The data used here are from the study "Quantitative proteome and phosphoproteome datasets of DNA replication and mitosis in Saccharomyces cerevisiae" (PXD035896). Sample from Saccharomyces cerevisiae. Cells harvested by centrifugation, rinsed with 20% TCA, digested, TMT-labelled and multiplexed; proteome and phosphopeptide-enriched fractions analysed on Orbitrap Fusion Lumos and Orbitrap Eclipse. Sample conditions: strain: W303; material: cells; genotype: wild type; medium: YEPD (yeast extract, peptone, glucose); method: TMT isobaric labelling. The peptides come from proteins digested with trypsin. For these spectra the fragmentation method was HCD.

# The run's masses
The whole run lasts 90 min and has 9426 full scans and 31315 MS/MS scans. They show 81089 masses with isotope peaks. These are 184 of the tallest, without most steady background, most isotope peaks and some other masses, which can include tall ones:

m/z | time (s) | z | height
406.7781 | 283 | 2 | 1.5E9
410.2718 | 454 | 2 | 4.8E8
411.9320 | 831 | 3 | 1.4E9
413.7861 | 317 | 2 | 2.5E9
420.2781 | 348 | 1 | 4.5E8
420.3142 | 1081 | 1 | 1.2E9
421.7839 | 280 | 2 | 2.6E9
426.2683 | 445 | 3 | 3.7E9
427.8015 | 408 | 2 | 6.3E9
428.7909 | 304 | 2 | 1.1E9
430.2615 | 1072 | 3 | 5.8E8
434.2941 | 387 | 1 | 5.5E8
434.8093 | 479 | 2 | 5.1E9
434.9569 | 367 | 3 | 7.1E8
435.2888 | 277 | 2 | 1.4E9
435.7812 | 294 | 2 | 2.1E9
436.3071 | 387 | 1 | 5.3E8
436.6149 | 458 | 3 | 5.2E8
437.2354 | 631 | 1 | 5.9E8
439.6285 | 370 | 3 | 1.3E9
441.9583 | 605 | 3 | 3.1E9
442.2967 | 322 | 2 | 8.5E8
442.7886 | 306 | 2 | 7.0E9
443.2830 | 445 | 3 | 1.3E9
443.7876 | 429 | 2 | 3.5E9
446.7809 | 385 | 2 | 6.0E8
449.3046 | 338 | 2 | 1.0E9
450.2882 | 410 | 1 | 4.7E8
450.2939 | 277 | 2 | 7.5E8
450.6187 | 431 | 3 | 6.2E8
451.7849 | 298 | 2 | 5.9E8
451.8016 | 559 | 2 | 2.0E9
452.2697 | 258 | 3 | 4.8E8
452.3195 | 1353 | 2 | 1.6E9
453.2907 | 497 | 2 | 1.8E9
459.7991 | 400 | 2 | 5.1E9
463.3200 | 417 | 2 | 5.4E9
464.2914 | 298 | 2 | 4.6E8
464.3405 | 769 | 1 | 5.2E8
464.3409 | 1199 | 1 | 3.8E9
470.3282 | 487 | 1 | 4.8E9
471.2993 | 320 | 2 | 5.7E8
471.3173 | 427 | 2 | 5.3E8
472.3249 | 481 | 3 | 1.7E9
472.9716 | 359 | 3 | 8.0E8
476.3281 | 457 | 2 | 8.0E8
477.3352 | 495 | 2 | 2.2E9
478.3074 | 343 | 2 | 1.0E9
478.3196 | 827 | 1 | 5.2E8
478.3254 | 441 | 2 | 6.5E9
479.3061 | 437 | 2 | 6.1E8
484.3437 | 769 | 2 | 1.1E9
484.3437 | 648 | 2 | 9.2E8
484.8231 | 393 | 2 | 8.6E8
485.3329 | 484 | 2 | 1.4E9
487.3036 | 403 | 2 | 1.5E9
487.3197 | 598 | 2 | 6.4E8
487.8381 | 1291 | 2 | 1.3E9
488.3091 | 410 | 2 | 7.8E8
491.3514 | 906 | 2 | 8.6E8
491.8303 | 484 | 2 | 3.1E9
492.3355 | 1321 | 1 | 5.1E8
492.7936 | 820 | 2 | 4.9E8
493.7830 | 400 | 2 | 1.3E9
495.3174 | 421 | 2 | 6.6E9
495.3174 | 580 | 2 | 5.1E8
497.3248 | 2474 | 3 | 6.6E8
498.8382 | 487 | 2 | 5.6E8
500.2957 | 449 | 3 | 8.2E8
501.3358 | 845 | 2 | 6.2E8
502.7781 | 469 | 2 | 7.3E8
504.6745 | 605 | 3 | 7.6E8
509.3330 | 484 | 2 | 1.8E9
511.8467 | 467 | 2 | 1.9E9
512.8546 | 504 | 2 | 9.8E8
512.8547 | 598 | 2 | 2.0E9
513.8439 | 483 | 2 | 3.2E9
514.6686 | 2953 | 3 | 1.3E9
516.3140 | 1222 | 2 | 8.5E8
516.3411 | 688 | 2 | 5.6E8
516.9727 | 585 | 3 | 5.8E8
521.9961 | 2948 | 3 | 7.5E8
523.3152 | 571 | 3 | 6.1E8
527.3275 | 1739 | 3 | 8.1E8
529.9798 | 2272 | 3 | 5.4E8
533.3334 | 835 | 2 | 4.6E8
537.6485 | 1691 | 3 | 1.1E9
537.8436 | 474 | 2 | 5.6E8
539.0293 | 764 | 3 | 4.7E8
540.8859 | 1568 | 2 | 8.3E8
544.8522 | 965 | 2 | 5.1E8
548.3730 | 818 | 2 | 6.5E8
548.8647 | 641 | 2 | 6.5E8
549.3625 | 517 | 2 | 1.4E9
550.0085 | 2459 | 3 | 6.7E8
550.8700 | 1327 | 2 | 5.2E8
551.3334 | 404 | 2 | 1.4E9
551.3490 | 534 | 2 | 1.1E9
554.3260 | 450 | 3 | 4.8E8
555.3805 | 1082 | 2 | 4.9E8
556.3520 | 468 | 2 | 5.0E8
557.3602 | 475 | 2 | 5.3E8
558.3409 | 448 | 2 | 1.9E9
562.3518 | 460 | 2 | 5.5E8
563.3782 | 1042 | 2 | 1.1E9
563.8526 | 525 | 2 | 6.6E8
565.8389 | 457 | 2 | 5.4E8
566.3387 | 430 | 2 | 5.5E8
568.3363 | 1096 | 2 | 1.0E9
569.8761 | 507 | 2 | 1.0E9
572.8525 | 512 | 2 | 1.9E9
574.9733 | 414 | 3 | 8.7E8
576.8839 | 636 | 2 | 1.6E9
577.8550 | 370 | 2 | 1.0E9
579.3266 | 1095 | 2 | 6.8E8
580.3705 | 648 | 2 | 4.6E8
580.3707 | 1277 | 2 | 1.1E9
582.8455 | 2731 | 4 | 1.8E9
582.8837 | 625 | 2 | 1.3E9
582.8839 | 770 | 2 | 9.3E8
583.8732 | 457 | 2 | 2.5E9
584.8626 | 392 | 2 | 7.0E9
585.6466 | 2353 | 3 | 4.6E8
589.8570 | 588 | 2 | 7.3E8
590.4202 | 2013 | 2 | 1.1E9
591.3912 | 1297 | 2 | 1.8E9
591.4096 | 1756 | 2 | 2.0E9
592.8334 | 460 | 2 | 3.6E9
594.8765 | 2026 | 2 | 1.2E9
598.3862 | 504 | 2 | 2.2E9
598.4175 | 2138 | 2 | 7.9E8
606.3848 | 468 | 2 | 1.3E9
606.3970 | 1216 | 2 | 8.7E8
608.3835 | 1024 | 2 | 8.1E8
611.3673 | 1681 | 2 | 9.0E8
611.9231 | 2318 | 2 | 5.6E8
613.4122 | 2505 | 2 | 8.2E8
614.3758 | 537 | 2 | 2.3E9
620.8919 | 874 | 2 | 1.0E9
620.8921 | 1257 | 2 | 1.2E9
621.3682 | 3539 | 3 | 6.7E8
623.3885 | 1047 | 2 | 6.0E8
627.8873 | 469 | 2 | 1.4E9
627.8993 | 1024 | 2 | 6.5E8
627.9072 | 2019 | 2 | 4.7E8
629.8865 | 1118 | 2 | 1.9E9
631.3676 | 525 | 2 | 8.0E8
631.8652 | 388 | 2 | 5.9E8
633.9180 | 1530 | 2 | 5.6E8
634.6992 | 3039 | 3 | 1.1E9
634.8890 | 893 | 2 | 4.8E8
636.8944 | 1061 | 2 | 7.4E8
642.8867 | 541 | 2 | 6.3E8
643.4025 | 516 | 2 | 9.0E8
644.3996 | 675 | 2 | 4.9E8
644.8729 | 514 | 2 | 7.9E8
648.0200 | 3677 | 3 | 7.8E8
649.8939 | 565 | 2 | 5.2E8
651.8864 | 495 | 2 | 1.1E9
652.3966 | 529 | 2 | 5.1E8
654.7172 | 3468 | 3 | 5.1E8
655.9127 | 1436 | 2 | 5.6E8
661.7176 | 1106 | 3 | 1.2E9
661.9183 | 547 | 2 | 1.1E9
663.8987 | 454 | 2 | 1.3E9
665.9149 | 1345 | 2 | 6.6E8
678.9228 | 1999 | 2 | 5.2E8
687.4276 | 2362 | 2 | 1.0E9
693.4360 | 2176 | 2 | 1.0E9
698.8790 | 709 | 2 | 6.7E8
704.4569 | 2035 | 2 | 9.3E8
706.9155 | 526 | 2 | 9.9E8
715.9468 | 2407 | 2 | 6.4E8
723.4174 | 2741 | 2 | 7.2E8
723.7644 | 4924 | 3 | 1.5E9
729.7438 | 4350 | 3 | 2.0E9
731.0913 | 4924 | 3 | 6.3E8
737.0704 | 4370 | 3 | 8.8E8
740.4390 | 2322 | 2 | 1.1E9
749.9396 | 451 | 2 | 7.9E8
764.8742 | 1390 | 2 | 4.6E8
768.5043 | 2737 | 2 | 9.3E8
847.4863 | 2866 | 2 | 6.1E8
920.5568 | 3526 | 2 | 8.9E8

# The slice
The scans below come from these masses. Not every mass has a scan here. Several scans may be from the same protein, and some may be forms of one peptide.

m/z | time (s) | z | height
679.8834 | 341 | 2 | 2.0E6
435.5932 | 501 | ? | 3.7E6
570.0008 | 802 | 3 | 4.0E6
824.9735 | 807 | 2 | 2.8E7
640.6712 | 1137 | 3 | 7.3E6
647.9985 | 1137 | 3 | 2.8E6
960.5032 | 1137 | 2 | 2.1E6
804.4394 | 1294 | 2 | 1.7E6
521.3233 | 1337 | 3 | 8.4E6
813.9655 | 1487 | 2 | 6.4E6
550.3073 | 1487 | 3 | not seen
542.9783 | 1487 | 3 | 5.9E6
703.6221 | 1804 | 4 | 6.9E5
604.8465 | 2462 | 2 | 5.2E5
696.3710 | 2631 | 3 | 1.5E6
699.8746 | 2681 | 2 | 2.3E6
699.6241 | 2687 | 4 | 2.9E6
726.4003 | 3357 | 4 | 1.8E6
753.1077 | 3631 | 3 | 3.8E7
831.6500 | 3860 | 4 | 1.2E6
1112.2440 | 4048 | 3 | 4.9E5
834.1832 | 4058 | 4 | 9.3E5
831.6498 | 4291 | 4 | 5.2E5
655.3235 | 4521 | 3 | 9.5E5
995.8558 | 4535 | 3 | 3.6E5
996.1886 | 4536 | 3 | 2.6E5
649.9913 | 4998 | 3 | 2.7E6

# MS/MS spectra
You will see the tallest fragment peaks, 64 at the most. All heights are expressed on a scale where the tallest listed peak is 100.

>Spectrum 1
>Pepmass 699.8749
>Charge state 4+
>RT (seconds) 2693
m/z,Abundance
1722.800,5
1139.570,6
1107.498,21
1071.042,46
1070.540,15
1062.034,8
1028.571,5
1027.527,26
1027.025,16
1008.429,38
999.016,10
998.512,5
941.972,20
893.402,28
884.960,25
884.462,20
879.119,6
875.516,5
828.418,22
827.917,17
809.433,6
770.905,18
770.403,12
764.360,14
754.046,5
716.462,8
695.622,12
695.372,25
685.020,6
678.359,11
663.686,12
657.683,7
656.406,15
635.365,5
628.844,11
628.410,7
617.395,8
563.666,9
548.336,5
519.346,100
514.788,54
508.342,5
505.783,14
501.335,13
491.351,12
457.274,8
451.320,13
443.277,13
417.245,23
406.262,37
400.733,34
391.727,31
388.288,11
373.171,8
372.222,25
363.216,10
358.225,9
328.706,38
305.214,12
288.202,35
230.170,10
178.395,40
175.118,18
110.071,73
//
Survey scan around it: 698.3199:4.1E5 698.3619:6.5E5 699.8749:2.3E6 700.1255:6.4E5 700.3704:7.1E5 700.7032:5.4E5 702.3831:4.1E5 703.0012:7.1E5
What it could be:
#1 (+304.21)-TIHSGLDIDK(+304.21)VDETMDEIR selected as M+1 | 0.99
Source protein: Vacuolar-sorting protein SNF7 (SNF7, P39929)
Peak identities: 110.07 (imm. H), 175.12 (y1), 288.20 (y2), 305.21 (tag ion), 328.71 (b3^2+), 363.22 (b4-H2O^2+), 372.22 (b4^2+), 373.17 (int. SGLD), 391.73 (b5-H2O^2+), 400.73 (b5^2+), 406.26 (b1), 417.25 (y3), 457.27 (b6^2+), 491.35 (a2), 501.34 (b2-H2O), 505.78 (b7-H2O^2+), 514.79 (b7^2+), 519.35 (b2), 548.34 (int. DK(+304.21)), 563.67 (b10^3+), 628.41 (a3), 628.84 (b9^2+), 656.41 (b3), 685.02 (y15^3+), 695.37 (precursor-NH3^4+), 695.62 (precursor-NH3^4+ iso1), 764.36 (y6), 770.40 (y10^2+), 770.91 (y10^2+ iso1), 827.92 (y11^2+), 828.42 (y11^2+ iso1), 884.46 (y12^2+), 884.96 (y12^2+ iso1), 893.40 (y7), 941.97 (y13^2+), 998.51 (y14^2+), 999.02 (y14^2+ iso1), 1008.43 (y8), 1027.03 (y15^2+), 1027.53 (y15^2+ iso1), 1028.57 (b7), 1062.03 (y16-NH3^2+), 1070.54 (y16^2+), 1071.04 (y16^2+ iso1), 1107.50 (y9)

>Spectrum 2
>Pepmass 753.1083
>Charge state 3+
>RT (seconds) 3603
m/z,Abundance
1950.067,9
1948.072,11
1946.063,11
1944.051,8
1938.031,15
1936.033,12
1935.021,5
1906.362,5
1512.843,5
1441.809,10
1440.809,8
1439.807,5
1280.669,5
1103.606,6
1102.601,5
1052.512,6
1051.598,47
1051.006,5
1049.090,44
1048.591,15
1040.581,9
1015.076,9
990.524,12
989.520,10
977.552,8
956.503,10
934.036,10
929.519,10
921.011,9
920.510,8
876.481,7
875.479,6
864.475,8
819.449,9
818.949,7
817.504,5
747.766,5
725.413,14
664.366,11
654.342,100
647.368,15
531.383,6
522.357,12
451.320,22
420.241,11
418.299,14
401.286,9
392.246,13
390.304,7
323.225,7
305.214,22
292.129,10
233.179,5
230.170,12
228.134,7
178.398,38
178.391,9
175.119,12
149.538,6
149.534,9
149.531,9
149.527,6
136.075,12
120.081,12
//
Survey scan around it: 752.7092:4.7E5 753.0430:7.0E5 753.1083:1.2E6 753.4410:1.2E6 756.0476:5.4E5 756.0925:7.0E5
What it could be: unknown

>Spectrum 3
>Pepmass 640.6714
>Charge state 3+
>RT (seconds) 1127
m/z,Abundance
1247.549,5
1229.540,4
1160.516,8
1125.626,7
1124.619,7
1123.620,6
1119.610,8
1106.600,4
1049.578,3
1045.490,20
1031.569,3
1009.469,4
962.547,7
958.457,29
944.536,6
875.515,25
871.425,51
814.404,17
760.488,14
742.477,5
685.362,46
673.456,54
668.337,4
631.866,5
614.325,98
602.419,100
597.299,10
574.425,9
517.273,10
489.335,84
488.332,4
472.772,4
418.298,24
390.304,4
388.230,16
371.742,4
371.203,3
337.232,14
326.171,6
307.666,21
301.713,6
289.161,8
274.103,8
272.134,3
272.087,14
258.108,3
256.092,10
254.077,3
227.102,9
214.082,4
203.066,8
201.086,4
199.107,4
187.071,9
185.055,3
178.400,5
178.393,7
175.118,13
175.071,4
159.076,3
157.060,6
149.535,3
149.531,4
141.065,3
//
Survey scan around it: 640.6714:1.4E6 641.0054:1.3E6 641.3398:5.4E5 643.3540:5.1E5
What it could be:
#1 (+304.21)-LAIASDSSGEAPEVNR | 0.99
Source protein: Large ribosomal subunit protein uL22m (MRPL22, P53881)
Peak identities: 141.07 (int. AS-H2O), 157.06 (int. SS-H2O), 159.08 (int. AS), 175.07 (int. SS), 175.12 (y1), 185.06 (int. SD-H2O), 187.07 (int. GE), 199.11 (int. PE-CO), 201.09 (int. EA), 203.07 (int. SD), 227.10 (int. PE), 256.09 (int. ASD-H2O), 258.11 (int. GEA), 272.13 (y2-NH3), 274.10 (int. ASD), 289.16 (y2), 307.67 (y5^2+), 326.17 (int. PEV), 371.20 (y3-NH3), 388.23 (y3), 390.30 (a1), 418.30 (b1), 489.34 (b2), 517.27 (y4), 574.43 (a3), 597.30 (y5-NH3), 602.42 (b3), 614.33 (y5), 668.34 (y6-NH3), 673.46 (b4), 685.36 (y6), 742.48 (b5-H2O), 760.49 (b5), 814.40 (y7), 871.43 (y8), 875.52 (b6), 944.54 (b7-H2O), 958.46 (y9), 962.55 (b7), 1031.57 (b8-H2O), 1045.49 (y10), 1049.58 (b8), 1106.60 (b9), 1160.52 (y11), 1229.54 (y12-H2O), 1247.55 (y12)

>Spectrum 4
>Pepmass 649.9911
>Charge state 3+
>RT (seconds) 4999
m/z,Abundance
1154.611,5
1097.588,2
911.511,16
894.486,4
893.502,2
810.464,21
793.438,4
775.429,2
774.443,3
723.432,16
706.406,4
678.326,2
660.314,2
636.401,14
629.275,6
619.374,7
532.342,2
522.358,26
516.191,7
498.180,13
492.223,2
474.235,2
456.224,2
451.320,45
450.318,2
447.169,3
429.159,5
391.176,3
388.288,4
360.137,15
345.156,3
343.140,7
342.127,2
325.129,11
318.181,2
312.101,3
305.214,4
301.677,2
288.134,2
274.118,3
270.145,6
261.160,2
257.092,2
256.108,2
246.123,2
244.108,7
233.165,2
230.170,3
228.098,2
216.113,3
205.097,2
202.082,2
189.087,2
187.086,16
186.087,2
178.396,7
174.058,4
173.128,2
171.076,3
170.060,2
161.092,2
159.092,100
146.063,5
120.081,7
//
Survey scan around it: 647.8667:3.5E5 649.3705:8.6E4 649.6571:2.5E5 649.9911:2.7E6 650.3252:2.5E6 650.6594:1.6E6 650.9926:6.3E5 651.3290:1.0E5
What it could be:
#1 (+42.01)-MWSSLFGWTSSNAK(+304.21) | 0.99
Source protein: Vacuolar-sorting protein SNF7 (SNF7, P39929)
Peak identities: 120.08 (imm. F), 146.06 (a1), 159.09 (imm. W), 161.09 (int. TS-CO), 171.08 (int. TS-H2O), 174.06 (b1), 186.09 (int. NA), 189.09 (int. TS), 202.08 (int. SN), 205.10 (int. FG), 216.11 (int. GW-CO), 233.17 (int. LF-CO), 244.11 (int. GW), 246.12 (int. WS-CO), 256.11 (int. WS-H2O), 261.16 (int. LF), 274.12 (int. WS), 288.13 (int. WT), 305.21 (tag ion), 318.18 (int. LFG), 342.13 (b2-H2O), 345.16 (int. GWT), 360.14 (b2), 391.18 (int. FGW), 429.16 (b3-H2O), 447.17 (b3), 451.32 (y1), 474.24 (int. WSSL), 492.22 (int. FGWT), 516.19 (b4-H2O), 522.36 (y2), 619.37 (y3-NH3), 629.28 (b5-H2O), 636.40 (y3), 706.41 (y4-NH3), 723.43 (y4), 793.44 (y5-NH3), 810.46 (y5), 893.50 (y6-H2O), 894.49 (y6-NH3), 911.51 (y6), 1097.59 (y7), 1154.61 (y8)

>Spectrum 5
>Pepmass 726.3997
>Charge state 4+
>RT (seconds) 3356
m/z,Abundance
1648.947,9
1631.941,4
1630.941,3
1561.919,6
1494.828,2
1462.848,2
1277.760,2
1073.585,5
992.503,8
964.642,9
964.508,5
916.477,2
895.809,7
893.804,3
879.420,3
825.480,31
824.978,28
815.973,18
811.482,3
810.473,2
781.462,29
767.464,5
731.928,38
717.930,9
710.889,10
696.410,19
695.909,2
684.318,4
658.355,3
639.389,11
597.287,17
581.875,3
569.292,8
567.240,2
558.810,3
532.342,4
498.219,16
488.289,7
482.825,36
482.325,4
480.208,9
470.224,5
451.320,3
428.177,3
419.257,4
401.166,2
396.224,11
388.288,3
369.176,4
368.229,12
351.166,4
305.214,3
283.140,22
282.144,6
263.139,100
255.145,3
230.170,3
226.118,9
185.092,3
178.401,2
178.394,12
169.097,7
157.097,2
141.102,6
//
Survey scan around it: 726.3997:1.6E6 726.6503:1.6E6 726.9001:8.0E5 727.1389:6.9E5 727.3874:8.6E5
What it could be: unidentified

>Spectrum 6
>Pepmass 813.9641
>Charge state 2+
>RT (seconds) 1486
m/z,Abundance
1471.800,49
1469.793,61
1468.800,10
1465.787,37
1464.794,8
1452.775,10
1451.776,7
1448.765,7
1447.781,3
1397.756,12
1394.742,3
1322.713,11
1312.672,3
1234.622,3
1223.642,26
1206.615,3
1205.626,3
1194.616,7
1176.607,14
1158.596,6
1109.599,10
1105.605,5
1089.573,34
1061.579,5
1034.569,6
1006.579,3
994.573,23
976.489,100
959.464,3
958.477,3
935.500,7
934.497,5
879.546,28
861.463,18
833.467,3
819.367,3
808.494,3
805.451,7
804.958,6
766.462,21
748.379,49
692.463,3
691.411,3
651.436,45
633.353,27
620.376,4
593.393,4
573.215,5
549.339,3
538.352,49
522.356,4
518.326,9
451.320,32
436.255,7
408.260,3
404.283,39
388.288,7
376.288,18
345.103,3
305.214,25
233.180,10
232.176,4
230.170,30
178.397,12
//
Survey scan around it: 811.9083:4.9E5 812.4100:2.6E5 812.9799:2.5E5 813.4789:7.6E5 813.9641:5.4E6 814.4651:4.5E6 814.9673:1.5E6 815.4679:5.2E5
What it could be:
#1 (+304.21)-VNDDLDISK(+304.21) | 0.99
Source protein: Probable 1,3-beta-glucanosyltransferase GAS3 (GAS3, Q03655)
Peak identities: 305.21 (tag ion), 345.10 (int. NDD), 376.29 (a1), 404.28 (b1), 451.32 (y1), 518.33 (b2), 538.35 (y2), 633.35 (b3), 651.44 (y3), 748.38 (b4), 766.46 (y4), 804.96 (precursor-H2O^2+), 805.45 (precursor-NH3^2+), 833.47 (a5), 861.46 (b5), 879.55 (y5), 958.48 (b6-H2O), 959.46 (b6-NH3), 976.49 (b6), 994.57 (y6), 1061.58 (a7), 1089.57 (b7), 1109.60 (y7), 1158.60 (b8-H2O), 1176.61 (b8), 1205.63 (y8-H2O), 1206.62 (y8-NH3), 1223.64 (y8)

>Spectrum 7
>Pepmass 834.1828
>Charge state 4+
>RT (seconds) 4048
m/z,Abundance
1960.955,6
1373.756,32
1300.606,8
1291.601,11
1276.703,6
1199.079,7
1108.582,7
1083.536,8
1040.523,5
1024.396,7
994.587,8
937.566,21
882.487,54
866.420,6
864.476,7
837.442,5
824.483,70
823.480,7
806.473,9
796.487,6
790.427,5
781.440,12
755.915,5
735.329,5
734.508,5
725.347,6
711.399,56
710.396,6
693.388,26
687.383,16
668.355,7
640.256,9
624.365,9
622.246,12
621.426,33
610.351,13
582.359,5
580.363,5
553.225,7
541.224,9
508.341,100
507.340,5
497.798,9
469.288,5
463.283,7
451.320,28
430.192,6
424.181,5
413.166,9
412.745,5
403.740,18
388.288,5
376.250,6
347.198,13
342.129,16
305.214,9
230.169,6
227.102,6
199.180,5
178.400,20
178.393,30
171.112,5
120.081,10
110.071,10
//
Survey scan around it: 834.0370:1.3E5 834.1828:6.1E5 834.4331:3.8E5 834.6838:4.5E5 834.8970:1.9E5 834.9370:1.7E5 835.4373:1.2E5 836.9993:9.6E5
What it could be:
#1 (+304.21)-ASFTLIGSSSFEEYHPPNDESLLGK(+304.21) | 0.99
Source protein: Dolichyl-diphosphooligosaccharide--protein glycosyltransferase subunit 1 (OST1, P41543)
Peak identities: 110.07 (imm. H), 120.08 (imm. F), 171.11 (int. IG), 305.21 (tag ion), 376.25 (b1), 424.18 (int. PPND), 451.32 (y1), 463.28 (b2), 508.34 (y2), 553.23 (int. PPNDE), 582.36 (a3), 610.35 (b3), 621.43 (y3), 640.26 (int. PPNDES), 687.38 (y10^2+), 693.39 (b4-H2O), 711.40 (b4), 734.51 (y4), 755.92 (y11^2+), 796.49 (a5), 806.47 (b5-H2O), 824.48 (b5), 837.44 (y12^2+), 937.57 (b6), 994.59 (b7), 1083.54 (y16^2+), 1199.08 (y19^2+), 1276.70 (y9), 1291.60 (b21-H2O^2+), 1300.61 (b21^2+), 1373.76 (y10), 1960.96 (b15)

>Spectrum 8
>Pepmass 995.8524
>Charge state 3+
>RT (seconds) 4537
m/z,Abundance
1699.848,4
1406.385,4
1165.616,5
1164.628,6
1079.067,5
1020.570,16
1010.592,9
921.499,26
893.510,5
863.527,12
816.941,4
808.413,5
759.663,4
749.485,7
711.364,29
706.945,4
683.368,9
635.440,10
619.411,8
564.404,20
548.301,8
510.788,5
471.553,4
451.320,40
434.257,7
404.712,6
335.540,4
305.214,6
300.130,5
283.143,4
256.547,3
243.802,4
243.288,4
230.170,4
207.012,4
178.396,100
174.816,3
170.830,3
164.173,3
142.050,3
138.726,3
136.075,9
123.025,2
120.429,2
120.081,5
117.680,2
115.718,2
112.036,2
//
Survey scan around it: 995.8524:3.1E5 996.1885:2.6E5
What it could be:
#1 (+304.21)-ENYPIVGSASN(+0.98)FDLYFNNAIK(+304.21) | 0.90
Source protein: Histone H1 (HHO1, P53551)
Peak identities: 120.08 (imm. F), 136.08 (imm. Y), 300.13 (int. NNA), 305.21 (tag ion), 434.26 (b1), 451.32 (y1), 548.30 (b2), 564.40 (y2), 635.44 (y3), 683.37 (a3), 711.36 (b3), 749.49 (y4), 808.41 (b4), 863.53 (y5), 893.51 (a5), 921.50 (b5), 1010.59 (y6), 1020.57 (b6), 1164.63 (b8)

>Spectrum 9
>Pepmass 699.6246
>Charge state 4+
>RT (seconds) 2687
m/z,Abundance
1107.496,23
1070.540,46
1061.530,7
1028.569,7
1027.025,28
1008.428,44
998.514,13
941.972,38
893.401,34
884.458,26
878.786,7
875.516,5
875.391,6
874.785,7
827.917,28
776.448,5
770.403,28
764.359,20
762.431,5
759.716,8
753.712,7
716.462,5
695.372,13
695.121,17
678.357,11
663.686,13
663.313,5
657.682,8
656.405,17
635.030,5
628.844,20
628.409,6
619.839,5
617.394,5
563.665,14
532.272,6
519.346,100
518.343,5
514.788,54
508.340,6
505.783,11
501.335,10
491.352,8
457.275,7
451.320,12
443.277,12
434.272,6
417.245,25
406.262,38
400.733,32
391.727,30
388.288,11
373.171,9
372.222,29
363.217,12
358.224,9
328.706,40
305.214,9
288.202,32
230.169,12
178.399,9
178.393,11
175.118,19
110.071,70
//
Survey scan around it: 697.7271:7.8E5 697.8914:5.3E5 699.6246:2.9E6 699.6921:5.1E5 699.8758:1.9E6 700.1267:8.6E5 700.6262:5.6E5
What it could be:
#1 (+304.21)-TIHSGLDIDK(+304.21)VDETMDEIR | 0.99
Source protein: Vacuolar-sorting protein SNF7 (SNF7, P39929)
Peak identities: 110.07 (imm. H), 175.12 (y1), 288.20 (y2), 305.21 (tag ion), 328.71 (b3^2+), 363.22 (b4-H2O^2+), 372.22 (b4^2+), 373.17 (int. SGLD), 391.73 (b5-H2O^2+), 400.73 (b5^2+), 406.26 (b1), 417.25 (y3), 457.28 (b6^2+), 491.35 (a2), 501.34 (b2-H2O), 505.78 (b7-H2O^2+), 514.79 (b7^2+), 519.35 (b2), 532.27 (y4), 563.67 (b10^3+), 619.84 (b9-H2O^2+), 628.41 (a3), 628.84 (b9^2+), 635.03 (b12^3+), 656.41 (b3), 663.31 (y5), 695.12 (precursor-H2O^4+), 695.37 (precursor-NH3^4+), 759.72 (y17^3+), 762.43 (int. DK(+304.21)VD), 764.36 (y6), 770.40 (y10^2+), 776.45 (int. DIDK(+304.21)), 827.92 (y11^2+), 875.39 (y7-H2O), 884.46 (y12^2+), 893.40 (y7), 941.97 (y13^2+), 998.51 (y14^2+), 1008.43 (y8), 1027.03 (y15^2+), 1028.57 (b7), 1061.53 (y16-H2O^2+), 1070.54 (y16^2+), 1107.50 (y9)

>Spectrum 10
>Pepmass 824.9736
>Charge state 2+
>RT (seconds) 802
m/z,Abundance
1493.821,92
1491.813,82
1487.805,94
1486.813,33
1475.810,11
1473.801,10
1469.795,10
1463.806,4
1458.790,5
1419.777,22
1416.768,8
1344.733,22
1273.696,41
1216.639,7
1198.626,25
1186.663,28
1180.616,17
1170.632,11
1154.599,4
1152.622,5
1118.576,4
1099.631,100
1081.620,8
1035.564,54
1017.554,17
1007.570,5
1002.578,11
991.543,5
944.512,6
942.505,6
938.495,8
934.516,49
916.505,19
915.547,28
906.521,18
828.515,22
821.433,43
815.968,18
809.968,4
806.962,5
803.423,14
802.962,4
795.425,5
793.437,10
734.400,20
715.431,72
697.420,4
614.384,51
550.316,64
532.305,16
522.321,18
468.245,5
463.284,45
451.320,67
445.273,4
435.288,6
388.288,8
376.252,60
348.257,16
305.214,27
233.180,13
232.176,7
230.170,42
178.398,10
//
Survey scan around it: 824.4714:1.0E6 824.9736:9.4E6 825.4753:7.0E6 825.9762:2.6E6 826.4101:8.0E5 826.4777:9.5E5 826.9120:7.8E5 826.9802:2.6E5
What it could be:
#1 (+304.21)-ASSPSSLTYK(+304.21) | 0.99
Source protein: Histone H1 (HHO1, P53551)
Peak identities: 305.21 (tag ion), 348.26 (a1), 376.25 (b1), 435.29 (a2), 445.27 (b2-H2O), 451.32 (y1), 463.28 (b2), 522.32 (a3), 532.31 (b3-H2O), 550.32 (b3), 614.38 (y2), 697.42 (y3-H2O), 715.43 (y3), 734.40 (b5), 793.44 (a6), 803.42 (b6-H2O), 815.97 (precursor-H2O^2+), 821.43 (b6), 828.52 (y4), 906.52 (a7), 915.55 (y5), 916.51 (b7-H2O), 934.52 (b7), 1002.58 (y6), 1007.57 (a8), 1017.55 (b8-H2O), 1035.56 (b8), 1081.62 (y7-H2O), 1099.63 (y7), 1170.63 (a9), 1180.62 (b9-H2O), 1186.66 (y8), 1198.63 (b9), 1273.70 (y9)

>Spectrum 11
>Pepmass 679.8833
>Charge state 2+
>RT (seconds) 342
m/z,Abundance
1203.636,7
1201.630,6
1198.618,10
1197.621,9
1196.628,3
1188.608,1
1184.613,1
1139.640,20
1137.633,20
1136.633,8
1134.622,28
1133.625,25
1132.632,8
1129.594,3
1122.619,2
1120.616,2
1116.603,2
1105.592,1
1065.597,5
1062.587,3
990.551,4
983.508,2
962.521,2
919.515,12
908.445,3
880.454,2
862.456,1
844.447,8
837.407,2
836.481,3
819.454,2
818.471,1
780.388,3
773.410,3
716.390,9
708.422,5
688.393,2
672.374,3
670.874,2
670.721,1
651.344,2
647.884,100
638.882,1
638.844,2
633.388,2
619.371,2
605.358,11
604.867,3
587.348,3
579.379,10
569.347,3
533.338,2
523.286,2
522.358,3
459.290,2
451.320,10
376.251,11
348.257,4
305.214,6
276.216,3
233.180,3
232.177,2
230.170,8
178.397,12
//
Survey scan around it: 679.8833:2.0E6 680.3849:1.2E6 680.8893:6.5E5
What it could be:
#1 (+304.21)-AM(+15.99)QEGAK(+304.21) | 0.90
Source protein: Vacuolar-sorting protein SNF7 (SNF7, P39929)
Peak identities: 305.21 (tag ion), 348.26 (a1), 376.25 (b1), 451.32 (y1), 459.29 (b2-CH4SO), 522.36 (y2), 523.29 (b2), 579.38 (y3), 587.35 (b3-CH4SO), 647.88 (precursor-CH4SO^2+), 651.34 (b3), 670.87 (precursor-H2O^2+), 708.42 (y4), 716.39 (b4-CH4SO), 773.41 (b5-CH4SO), 780.39 (b4), 818.47 (y5-H2O), 819.45 (y5-NH3), 836.48 (y5), 837.41 (b5), 844.45 (b6-CH4SO), 880.45 (a6), 908.45 (b6), 919.52 (y6-CH4SO), 983.51 (y6)

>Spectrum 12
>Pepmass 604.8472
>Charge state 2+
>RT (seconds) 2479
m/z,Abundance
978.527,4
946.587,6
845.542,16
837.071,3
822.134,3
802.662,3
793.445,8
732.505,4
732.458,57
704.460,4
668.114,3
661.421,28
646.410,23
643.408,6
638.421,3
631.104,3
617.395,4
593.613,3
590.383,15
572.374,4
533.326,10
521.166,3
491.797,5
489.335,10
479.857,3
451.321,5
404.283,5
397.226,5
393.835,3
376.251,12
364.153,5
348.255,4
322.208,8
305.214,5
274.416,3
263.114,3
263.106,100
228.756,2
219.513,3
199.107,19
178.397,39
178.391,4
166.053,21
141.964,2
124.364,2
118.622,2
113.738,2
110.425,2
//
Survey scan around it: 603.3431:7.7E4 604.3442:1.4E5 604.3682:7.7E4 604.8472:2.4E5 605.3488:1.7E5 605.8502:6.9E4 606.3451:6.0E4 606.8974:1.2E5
What it could be:
#1 (+304.21)-VELM(+15.99)ANIV | 0.70
Source protein: N-alpha-acetyltransferase 38, NatC auxiliary subunit (MAK31, P23059), if the peptide is right
Peak identities: 305.21 (tag ion), 404.28 (b1), 533.33 (b2), 646.41 (b3), 793.45 (b4), 978.53 (b6)

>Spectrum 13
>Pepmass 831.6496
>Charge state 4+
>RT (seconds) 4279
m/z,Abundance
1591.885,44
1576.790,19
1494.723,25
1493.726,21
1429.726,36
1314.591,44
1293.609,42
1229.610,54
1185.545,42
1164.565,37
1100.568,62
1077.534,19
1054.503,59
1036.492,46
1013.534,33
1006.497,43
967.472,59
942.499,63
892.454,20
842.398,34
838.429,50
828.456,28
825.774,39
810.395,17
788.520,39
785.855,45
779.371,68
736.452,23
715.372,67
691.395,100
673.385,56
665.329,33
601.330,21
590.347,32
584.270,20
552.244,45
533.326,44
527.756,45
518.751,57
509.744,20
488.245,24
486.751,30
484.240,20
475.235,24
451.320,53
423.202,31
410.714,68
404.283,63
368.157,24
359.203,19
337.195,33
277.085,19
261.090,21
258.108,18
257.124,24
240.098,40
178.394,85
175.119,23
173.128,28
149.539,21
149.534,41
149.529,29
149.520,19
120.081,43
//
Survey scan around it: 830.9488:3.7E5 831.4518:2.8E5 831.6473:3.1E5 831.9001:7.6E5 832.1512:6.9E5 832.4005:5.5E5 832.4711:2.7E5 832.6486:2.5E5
What it could be:
#1 (+304.21)-VEGTM(+15.99)ESMEQQLFSIESANLNLETM(+15.99)R | 0.99
Source protein: Vacuolar-sorting protein SNF7 (SNF7, P39929)
Peak identities: 120.08 (imm. F), 175.12 (y1), 240.10 (int. EQ-H2O), 257.12 (int. QQ), 258.11 (int. EQ), 261.09 (int. ME), 277.09 (int. M(+15.99)E), 359.20 (y3-CH4SO), 404.28 (b1), 423.20 (y3), 488.25 (y4-CH4SO), 533.33 (b2), 552.24 (y4), 590.35 (b3), 601.33 (y5-CH4SO), 665.33 (y5), 673.39 (b4-H2O), 691.40 (b4), 715.37 (y6-CH4SO), 779.37 (y6), 828.46 (y7-CH4SO), 838.43 (b5), 892.45 (y7), 942.50 (y8-CH4SO), 967.47 (b6), 1006.50 (y8), 1013.53 (y9-CH4SO), 1036.49 (b7-H2O), 1054.50 (b7), 1077.53 (y9), 1100.57 (y10-CH4SO), 1164.57 (y10), 1185.55 (b8), 1229.61 (y11-CH4SO), 1293.61 (y11), 1314.59 (b9), 1429.73 (y13-CH4SO), 1493.73 (y13), 1494.72 (y13 iso1), 1576.79 (y14-CH4SO)

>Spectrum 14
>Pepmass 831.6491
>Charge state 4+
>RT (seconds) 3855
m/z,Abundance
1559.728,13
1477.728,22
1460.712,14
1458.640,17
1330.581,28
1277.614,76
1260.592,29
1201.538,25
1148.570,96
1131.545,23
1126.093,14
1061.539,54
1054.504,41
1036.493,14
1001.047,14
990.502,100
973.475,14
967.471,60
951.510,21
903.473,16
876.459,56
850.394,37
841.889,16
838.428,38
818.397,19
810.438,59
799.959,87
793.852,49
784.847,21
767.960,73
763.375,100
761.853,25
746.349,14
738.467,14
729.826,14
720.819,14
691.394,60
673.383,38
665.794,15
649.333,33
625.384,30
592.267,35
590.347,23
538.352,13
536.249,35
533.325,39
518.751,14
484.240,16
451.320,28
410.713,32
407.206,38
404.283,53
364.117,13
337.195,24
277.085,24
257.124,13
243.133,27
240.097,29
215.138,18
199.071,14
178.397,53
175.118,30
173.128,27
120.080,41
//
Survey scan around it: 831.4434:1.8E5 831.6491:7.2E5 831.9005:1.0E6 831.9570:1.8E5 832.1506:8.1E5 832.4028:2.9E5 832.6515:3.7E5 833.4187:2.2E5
Same precursor as scan 13, but 7 min earlier. A modification may sit on another residue here, which would move the fragments between the two sites. Shared peaks include scan 13's b1, b2, b3, b4, b5, b6, b7 and y1.
What it could be:
#1 (+304.21)-VEGTM(+15.99)ESM(+15.99)EQQLFSIESANLNLETMR | 0.99
Source protein: Vacuolar-sorting protein SNF7 (SNF7, P39929)
Peak identities: 120.08 (imm. F), 175.12 (y1), 215.14 (int. IE-CO), 243.13 (int. IE), 257.12 (int. QQ), 277.09 (int. M(+15.99)E), 364.12 (int. M(+15.99)ES), 404.28 (b1), 407.21 (y3), 533.33 (b2), 536.25 (y4), 590.35 (b3), 649.33 (y5), 673.38 (b4-H2O), 691.39 (b4), 746.35 (y6-NH3), 763.38 (y6), 810.44 (a5), 838.43 (b5), 876.46 (y7), 903.47 (b6-CH4SO), 967.47 (b6), 973.48 (y8-NH3), 990.50 (y8), 1036.49 (b7-H2O), 1054.50 (b7), 1061.54 (y9), 1131.55 (y10-NH3), 1148.57 (y10), 1201.54 (b8), 1260.59 (y11-NH3), 1277.61 (y11), 1330.58 (b9), 1458.64 (b10), 1460.71 (y13-NH3), 1477.73 (y13)

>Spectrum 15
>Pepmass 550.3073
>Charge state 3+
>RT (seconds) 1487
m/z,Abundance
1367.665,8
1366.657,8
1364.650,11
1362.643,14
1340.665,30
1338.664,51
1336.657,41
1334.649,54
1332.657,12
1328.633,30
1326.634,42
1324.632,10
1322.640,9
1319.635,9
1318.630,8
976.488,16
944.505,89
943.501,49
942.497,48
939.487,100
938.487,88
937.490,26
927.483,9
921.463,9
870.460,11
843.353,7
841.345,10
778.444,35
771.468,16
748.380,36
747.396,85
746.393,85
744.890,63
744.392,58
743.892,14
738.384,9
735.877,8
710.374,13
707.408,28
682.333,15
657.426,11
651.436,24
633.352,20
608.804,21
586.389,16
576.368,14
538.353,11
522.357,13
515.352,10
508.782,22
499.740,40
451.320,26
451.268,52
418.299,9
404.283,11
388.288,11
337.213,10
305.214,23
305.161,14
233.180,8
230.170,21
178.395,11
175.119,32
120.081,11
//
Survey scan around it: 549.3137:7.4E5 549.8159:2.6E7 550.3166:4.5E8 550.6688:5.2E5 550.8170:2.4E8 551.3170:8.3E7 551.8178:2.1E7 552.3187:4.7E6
What it could be:
#1 (+304.21)-VNDDLDISK(+304.21) + a sodium ion in place of a proton (+21.982 Da) (site open) | 0.40
Source protein: Probable 1,3-beta-glucanosyltransferase GAS3 (GAS3, Q03655), if the peptide is right
Peak identities: 305.21 (tag ion), 404.28 (b1), 451.27 (y5^2+), 451.32 (y1), 508.78 (y6^2+), 538.35 (y2), 633.35 (b3), 651.44 (y3), 748.38 (b4)

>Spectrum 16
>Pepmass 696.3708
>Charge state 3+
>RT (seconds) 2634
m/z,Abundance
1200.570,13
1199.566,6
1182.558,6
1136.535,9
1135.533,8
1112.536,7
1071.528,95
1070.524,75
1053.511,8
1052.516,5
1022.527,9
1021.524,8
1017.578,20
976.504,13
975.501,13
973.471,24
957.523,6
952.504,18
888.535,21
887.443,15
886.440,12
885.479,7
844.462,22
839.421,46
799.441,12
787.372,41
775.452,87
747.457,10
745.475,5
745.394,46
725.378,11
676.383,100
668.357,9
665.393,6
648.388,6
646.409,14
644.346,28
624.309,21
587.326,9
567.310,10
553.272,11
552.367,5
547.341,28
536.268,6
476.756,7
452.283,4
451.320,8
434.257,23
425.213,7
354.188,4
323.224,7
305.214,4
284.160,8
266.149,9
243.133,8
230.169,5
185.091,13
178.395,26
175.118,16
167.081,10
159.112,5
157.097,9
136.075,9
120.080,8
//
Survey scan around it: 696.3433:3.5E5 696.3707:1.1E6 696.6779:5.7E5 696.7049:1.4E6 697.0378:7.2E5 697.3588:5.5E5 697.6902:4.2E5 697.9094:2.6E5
What it could be:
#1 (+304.21)-EIEVLEPSVYAQSYR | 0.99
Source protein: Large ribosomal subunit protein uL22m (MRPL22, P53881)
Peak identities: 136.08 (imm. Y), 157.10 (int. PS-CO), 167.08 (int. PS-H2O), 175.12 (y1), 185.09 (int. PS), 243.13 (int. IE), 266.15 (int. PSV-H2O), 284.16 (int. PSV), 305.21 (tag ion), 425.21 (y3), 434.26 (b1), 547.34 (b2), 553.27 (y4), 624.31 (y5), 648.39 (a3), 676.38 (b3), 747.46 (a4), 775.45 (b4), 787.37 (y6), 886.44 (y7), 888.54 (b5), 973.47 (y8), 1017.58 (b6), 1052.52 (y9-H2O), 1070.52 (y9), 1071.53 (y9 iso1), 1199.57 (y10)

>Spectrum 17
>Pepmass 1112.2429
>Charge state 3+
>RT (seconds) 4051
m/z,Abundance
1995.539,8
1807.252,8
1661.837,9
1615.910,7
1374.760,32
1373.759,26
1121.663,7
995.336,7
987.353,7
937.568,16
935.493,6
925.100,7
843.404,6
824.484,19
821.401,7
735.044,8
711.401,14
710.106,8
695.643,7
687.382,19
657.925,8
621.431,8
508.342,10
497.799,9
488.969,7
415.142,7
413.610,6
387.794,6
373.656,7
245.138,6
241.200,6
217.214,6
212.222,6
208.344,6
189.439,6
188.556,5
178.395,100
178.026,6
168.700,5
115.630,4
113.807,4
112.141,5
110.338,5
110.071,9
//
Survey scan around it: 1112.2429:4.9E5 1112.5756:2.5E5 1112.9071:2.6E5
What it could be:
#1 (+304.21)-ASFTLIGSSSFEEYHPPNDESLLGK(+304.21) selected as M+1 | 0.90
Source protein: Dolichyl-diphosphooligosaccharide--protein glycosyltransferase subunit 1 (OST1, P41543)
Peak identities: 110.07 (imm. H), 508.34 (y2), 621.43 (y3), 687.38 (y10^2+), 711.40 (b4), 824.48 (b5), 937.57 (b6), 1373.76 (y10), 1374.76 (y10 iso1)

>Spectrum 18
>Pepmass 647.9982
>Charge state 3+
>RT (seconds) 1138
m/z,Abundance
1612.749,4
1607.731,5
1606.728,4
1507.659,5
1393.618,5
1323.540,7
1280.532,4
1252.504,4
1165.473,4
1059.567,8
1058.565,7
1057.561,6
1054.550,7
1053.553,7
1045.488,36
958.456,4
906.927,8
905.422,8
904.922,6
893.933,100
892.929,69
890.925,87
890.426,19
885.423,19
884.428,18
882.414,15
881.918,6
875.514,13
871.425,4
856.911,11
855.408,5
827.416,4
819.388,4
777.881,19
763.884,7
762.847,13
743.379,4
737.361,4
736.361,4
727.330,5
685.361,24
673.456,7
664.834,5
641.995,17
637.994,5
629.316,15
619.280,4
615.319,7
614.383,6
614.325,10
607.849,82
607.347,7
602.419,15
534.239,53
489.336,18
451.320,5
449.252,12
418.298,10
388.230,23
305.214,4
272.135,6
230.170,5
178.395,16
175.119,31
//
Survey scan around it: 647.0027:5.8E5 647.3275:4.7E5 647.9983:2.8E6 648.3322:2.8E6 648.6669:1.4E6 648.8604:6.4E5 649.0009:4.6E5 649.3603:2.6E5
Relative to scan 3, the neutral mass is about 21.98 Da heavier. The peaks in common include scan 3's b4, y1, y3, y5, y6, y8, y9 and y10.
What it could be:
#1 (+304.21)-LAIASDSSGEAPEVNR, carrying a sodium ion in place of a proton (+21.982 Da) at an undetermined site | 0.90
Source protein: Large ribosomal subunit protein uL22m (MRPL22, P53881)
Peak identities: 175.12 (y1), 272.14 (y2-NH3), 305.21 (tag ion), 388.23 (y3), 418.30 (b1), 489.34 (b2), 602.42 (b3), 614.33 (y5), 642.00 (precursor-H2O^3+), 673.46 (b4), 685.36 (y6), 727.33 (y14^2+), 762.85 (y15^2+), 871.43 (y8), 958.46 (y9), 1045.49 (y10), 1053.55 (b8-H2O), 1054.55 (b8-H2O iso1), 1165.47 (y11-NH3), 1252.50 (y12-NH3), 1323.54 (y13-NH3), 1507.66 (y15-NH3)

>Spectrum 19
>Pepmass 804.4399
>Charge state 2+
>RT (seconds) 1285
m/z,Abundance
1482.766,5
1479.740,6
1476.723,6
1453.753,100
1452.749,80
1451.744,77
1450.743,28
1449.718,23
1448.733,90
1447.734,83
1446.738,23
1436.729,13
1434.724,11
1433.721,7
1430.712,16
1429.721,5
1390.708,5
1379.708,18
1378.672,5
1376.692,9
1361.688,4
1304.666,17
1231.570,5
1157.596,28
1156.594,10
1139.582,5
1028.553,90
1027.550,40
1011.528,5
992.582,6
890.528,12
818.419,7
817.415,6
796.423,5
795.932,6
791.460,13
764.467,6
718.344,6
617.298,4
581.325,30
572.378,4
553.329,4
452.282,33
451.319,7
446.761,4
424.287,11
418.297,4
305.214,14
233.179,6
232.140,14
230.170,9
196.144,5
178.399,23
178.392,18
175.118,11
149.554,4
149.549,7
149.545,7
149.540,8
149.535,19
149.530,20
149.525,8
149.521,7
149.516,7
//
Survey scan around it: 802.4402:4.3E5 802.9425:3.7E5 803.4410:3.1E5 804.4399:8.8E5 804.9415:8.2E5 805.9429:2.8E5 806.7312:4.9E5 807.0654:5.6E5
What it could be:
#1 (+304.21)-FEPIVTQQEGR | 0.99
Source protein: Pheromone receptor transcription factor (MCM1, P11746)
Peak identities: 175.12 (y1), 232.14 (y2), 305.21 (tag ion), 424.29 (a1), 452.28 (b1), 553.33 (a2), 581.33 (b2), 617.30 (y5), 718.34 (y6), 791.46 (b4), 817.42 (y7), 890.53 (b5), 1027.55 (y9), 1156.59 (y10)

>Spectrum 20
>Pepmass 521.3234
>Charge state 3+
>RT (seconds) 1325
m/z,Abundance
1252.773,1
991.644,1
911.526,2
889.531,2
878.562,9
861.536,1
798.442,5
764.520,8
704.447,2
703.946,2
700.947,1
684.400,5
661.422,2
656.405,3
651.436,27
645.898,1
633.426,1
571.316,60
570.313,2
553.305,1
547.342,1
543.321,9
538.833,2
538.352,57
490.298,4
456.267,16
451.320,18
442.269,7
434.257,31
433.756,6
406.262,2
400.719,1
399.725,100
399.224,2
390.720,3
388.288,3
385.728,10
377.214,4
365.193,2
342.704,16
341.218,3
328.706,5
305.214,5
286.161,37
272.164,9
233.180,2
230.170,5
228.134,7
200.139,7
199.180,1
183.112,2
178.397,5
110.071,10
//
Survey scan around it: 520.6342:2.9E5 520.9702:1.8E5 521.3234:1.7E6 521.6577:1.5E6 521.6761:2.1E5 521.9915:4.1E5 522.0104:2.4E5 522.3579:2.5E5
What it could be:
#1 (+304.21)-EHINLLSK(+304.21) | 0.99
Source protein: Vacuolar-sorting protein SNF7 (SNF7, P39929)
Peak identities: 110.07 (imm. H), 200.14 (int. IN-CO), 228.13 (int. IN), 286.16 (b2^2+), 305.21 (tag ion), 341.22 (int. INL), 342.70 (b3^2+), 365.19 (int. HIN), 390.72 (b4-H2O^2+), 399.73 (b4^2+), 406.26 (a1), 434.26 (b1), 451.32 (y1), 456.27 (b5^2+), 538.35 (y2), 543.32 (a2), 553.31 (b2-H2O), 571.32 (b2), 633.43 (y3-H2O), 651.44 (y3), 656.41 (a3), 684.40 (b3), 764.52 (y4), 798.44 (b4), 861.54 (y5-NH3), 878.56 (y5), 911.53 (b5), 991.64 (y6)

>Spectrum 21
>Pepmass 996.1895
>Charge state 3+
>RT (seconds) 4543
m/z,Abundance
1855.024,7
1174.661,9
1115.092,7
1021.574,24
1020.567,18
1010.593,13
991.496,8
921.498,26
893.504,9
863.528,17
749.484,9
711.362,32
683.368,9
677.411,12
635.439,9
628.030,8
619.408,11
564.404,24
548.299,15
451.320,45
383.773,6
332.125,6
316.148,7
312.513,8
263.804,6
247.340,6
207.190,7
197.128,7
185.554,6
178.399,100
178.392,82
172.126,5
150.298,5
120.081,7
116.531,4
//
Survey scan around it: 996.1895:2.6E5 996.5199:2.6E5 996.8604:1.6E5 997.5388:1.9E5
What it could be:
#1 (+304.21)-ENYPIVGSASN(+0.98)FDLYFNNAIK(+304.21) selected as M+1 | 0.85
Source protein: Histone H1 (HHO1, P53551)
Peak identities: 120.08 (imm. F), 451.32 (y1), 548.30 (b2), 564.40 (y2), 635.44 (y3), 683.37 (a3), 711.36 (b3), 749.48 (y4), 863.53 (y5), 893.50 (a5), 921.50 (b5), 1010.59 (y6), 1020.57 (b6), 1021.57 (b6 iso1)

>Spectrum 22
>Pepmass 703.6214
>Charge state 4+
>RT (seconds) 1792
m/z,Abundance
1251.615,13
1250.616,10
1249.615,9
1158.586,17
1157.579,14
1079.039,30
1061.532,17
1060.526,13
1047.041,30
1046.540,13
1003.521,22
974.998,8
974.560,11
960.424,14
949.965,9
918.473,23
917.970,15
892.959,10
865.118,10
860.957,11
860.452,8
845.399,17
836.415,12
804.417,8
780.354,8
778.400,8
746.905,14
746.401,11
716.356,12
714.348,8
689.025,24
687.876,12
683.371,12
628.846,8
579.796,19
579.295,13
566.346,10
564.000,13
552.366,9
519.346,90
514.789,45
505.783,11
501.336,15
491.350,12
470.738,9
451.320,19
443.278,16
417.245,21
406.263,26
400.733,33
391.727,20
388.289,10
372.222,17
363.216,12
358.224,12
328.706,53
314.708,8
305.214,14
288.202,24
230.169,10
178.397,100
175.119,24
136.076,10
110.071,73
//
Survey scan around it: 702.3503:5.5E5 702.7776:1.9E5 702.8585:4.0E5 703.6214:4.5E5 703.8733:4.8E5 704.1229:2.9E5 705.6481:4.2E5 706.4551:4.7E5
Relative to scan 9, the neutral mass is about 15.99 Da heavier. Shared peaks include scan 9's b3^2+, b4^2+, b5^2+, b7^2+, b9^2+, y1, y2 and y3. Moved by the same mass, divided by the ion's charge: that scan's y6 to 780.35, y10^2+ to 778.40, y13^2+ to 949.97.
What it could be:
#1 (+304.21)-TIHSGLDIDK(+304.21)VDETM(+15.99)DEIR | 0.99
Source protein: Vacuolar-sorting protein SNF7 (SNF7, P39929)
Peak identities: 110.07 (imm. H), 175.12 (y1), 288.20 (y2), 305.21 (tag ion), 328.71 (b3^2+), 363.22 (b4-H2O^2+), 372.22 (b4^2+), 391.73 (b5-H2O^2+), 400.73 (b5^2+), 406.26 (b1), 417.25 (y3), 491.35 (a2), 501.34 (b2-H2O), 505.78 (b7-H2O^2+), 514.79 (b7^2+), 519.35 (b2), 628.85 (b9^2+), 716.36 (y6-CH4SO), 746.40 (y10-CH4SO^2+), 746.91 (y10-CH4SO^2+ iso1), 778.40 (y10^2+), 780.35 (y6), 845.40 (y7-CH4SO), 917.97 (y13-CH4SO^2+), 918.47 (y13-CH4SO^2+ iso1), 949.97 (y13^2+), 960.42 (y8-CH4SO)

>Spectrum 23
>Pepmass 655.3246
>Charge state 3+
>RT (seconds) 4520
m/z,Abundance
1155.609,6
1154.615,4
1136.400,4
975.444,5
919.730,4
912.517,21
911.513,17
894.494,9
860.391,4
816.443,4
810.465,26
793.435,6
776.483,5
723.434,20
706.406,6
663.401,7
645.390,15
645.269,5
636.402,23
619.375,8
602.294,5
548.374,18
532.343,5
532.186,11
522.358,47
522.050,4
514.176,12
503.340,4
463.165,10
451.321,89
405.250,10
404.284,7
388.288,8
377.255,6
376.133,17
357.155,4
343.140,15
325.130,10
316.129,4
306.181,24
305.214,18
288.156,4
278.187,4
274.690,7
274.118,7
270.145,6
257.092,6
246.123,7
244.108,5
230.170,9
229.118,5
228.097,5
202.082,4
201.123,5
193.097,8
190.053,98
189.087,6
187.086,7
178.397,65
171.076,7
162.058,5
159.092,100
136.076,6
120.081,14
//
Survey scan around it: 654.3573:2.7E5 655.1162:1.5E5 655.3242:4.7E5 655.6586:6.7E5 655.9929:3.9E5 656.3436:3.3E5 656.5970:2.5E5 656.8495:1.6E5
Compared with scan 4, the neutral mass is about 16.00 Da heavier. Shared peaks include scan 4's y1, y2, y3, y4, y5, y6 and y8. Shifted by that mass: scan 4's b1 to 190.05, b2 to 376.13, b3 to 463.17.
What it could be:
#1 (+42.01)-M(+15.99)WSSLFGWTSSNAK(+304.21) | 0.99
Source protein: Vacuolar-sorting protein SNF7 (SNF7, P39929)
Peak identities: 120.08 (imm. F), 159.09 (imm. W), 162.06 (a1), 171.08 (int. TS-H2O), 189.09 (int. TS), 190.05 (b1), 201.12 (int. SL), 202.08 (int. SN), 244.11 (int. GW), 246.12 (int. WS-CO), 270.15 (int. SSL-H2O), 274.12 (int. WS), 288.16 (int. SSL), 305.21 (tag ion), 376.13 (b2), 451.32 (y1), 463.17 (b3), 522.36 (y2), 532.19 (b4-H2O), 619.38 (y3-NH3), 636.40 (y3), 645.27 (b5-H2O), 706.41 (y4-NH3), 723.43 (y4), 793.44 (y5-NH3), 810.47 (y5), 894.49 (y6-NH3), 911.51 (y6), 1154.62 (y8)

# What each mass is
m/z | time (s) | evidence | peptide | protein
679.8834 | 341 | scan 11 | (+304.21)-AM(+15.99)QEGAK(+304.21) | SNF7
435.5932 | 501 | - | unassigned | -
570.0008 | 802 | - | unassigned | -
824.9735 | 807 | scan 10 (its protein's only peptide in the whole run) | (+304.21)-ASSPSSLTYK(+304.21) | HHO1 (rests on one peptide)
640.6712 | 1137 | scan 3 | (+304.21)-LAIASDSSGEAPEVNR | MRPL22
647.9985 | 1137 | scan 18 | (+304.21)-LAIASDSSGEAPEVNR plus a sodium ion in place of a proton (+21.982 Da), site not determined | MRPL22
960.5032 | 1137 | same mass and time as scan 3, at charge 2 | (+304.21)-LAIASDSSGEAPEVNR | MRPL22
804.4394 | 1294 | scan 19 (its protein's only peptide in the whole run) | (+304.21)-FEPIVTQQEGR | MCM1 (rests on one peptide)
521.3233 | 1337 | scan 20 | (+304.21)-EHINLLSK(+304.21) | SNF7
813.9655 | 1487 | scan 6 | (+304.21)-VNDDLDISK(+304.21) | GAS3
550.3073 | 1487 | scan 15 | (+304.21)-VNDDLDISK(+304.21) with a sodium ion in place of a proton (+21.982 Da); the site is not settled (only a guess) | GAS3, if the peptide is right
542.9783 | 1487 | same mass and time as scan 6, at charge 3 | (+304.21)-VNDDLDISK(+304.21) | GAS3
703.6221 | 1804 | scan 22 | (+304.21)-TIHSGLDIDK(+304.21)VDETM(+15.99)DEIR | SNF7
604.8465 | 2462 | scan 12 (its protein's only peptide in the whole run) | (+304.21)-VELM(+15.99)ANIV (uncertain) | MAK31, if the peptide is right (rests on one peptide)
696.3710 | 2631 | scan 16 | (+304.21)-EIEVLEPSVYAQSYR | MRPL22
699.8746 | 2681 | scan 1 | (+304.21)-TIHSGLDIDK(+304.21)VDETMDEIR selected as M+1 | SNF7
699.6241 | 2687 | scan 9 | (+304.21)-TIHSGLDIDK(+304.21)VDETMDEIR | SNF7
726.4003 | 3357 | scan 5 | unassigned | -
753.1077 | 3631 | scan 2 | unassigned | -
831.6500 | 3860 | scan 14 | (+304.21)-VEGTM(+15.99)ESM(+15.99)EQQLFSIESANLNLETMR | SNF7
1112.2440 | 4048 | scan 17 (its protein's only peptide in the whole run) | (+304.21)-ASFTLIGSSSFEEYHPPNDESLLGK(+304.21) selected as M+1 | OST1 (rests on one peptide)
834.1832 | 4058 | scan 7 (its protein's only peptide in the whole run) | (+304.21)-ASFTLIGSSSFEEYHPPNDESLLGK(+304.21) | OST1 (rests on one peptide)
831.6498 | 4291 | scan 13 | (+304.21)-VEGTM(+15.99)ESMEQQLFSIESANLNLETM(+15.99)R | SNF7
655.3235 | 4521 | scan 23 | (+42.01)-M(+15.99)WSSLFGWTSSNAK(+304.21) | SNF7
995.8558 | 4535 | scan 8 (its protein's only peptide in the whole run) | (+304.21)-ENYPIVGSASN(+0.98)FDLYFNNAIK(+304.21) | HHO1 (rests on one peptide)
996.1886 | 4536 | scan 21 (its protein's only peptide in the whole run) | (+304.21)-ENYPIVGSASN(+0.98)FDLYFNNAIK(+304.21) selected as M+1 | HHO1 (rests on one peptide)
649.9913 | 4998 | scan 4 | (+42.01)-MWSSLFGWTSSNAK(+304.21) | SNF7

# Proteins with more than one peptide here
- Scans 1, 4, 9, 11, 13, 14, 20, 22 and 23: 5 peptides of Vacuolar-sorting protein SNF7 (SNF7, P39929). These scans cover residues 1-14, 28-35, 80-112 and 116-134 of its 240 residues.
- Scans 3, 16 and 18: 2 peptides of Large ribosomal subunit protein uL22m (MRPL22, P53881). These scans cover residues 68-83 and 155-169 of its 309 residues.
- Scans 8, 10 and 21: 2 peptides of Histone H1 (HHO1, P53551). These scans cover residues 75-95 and 172-181 of its 258 residues.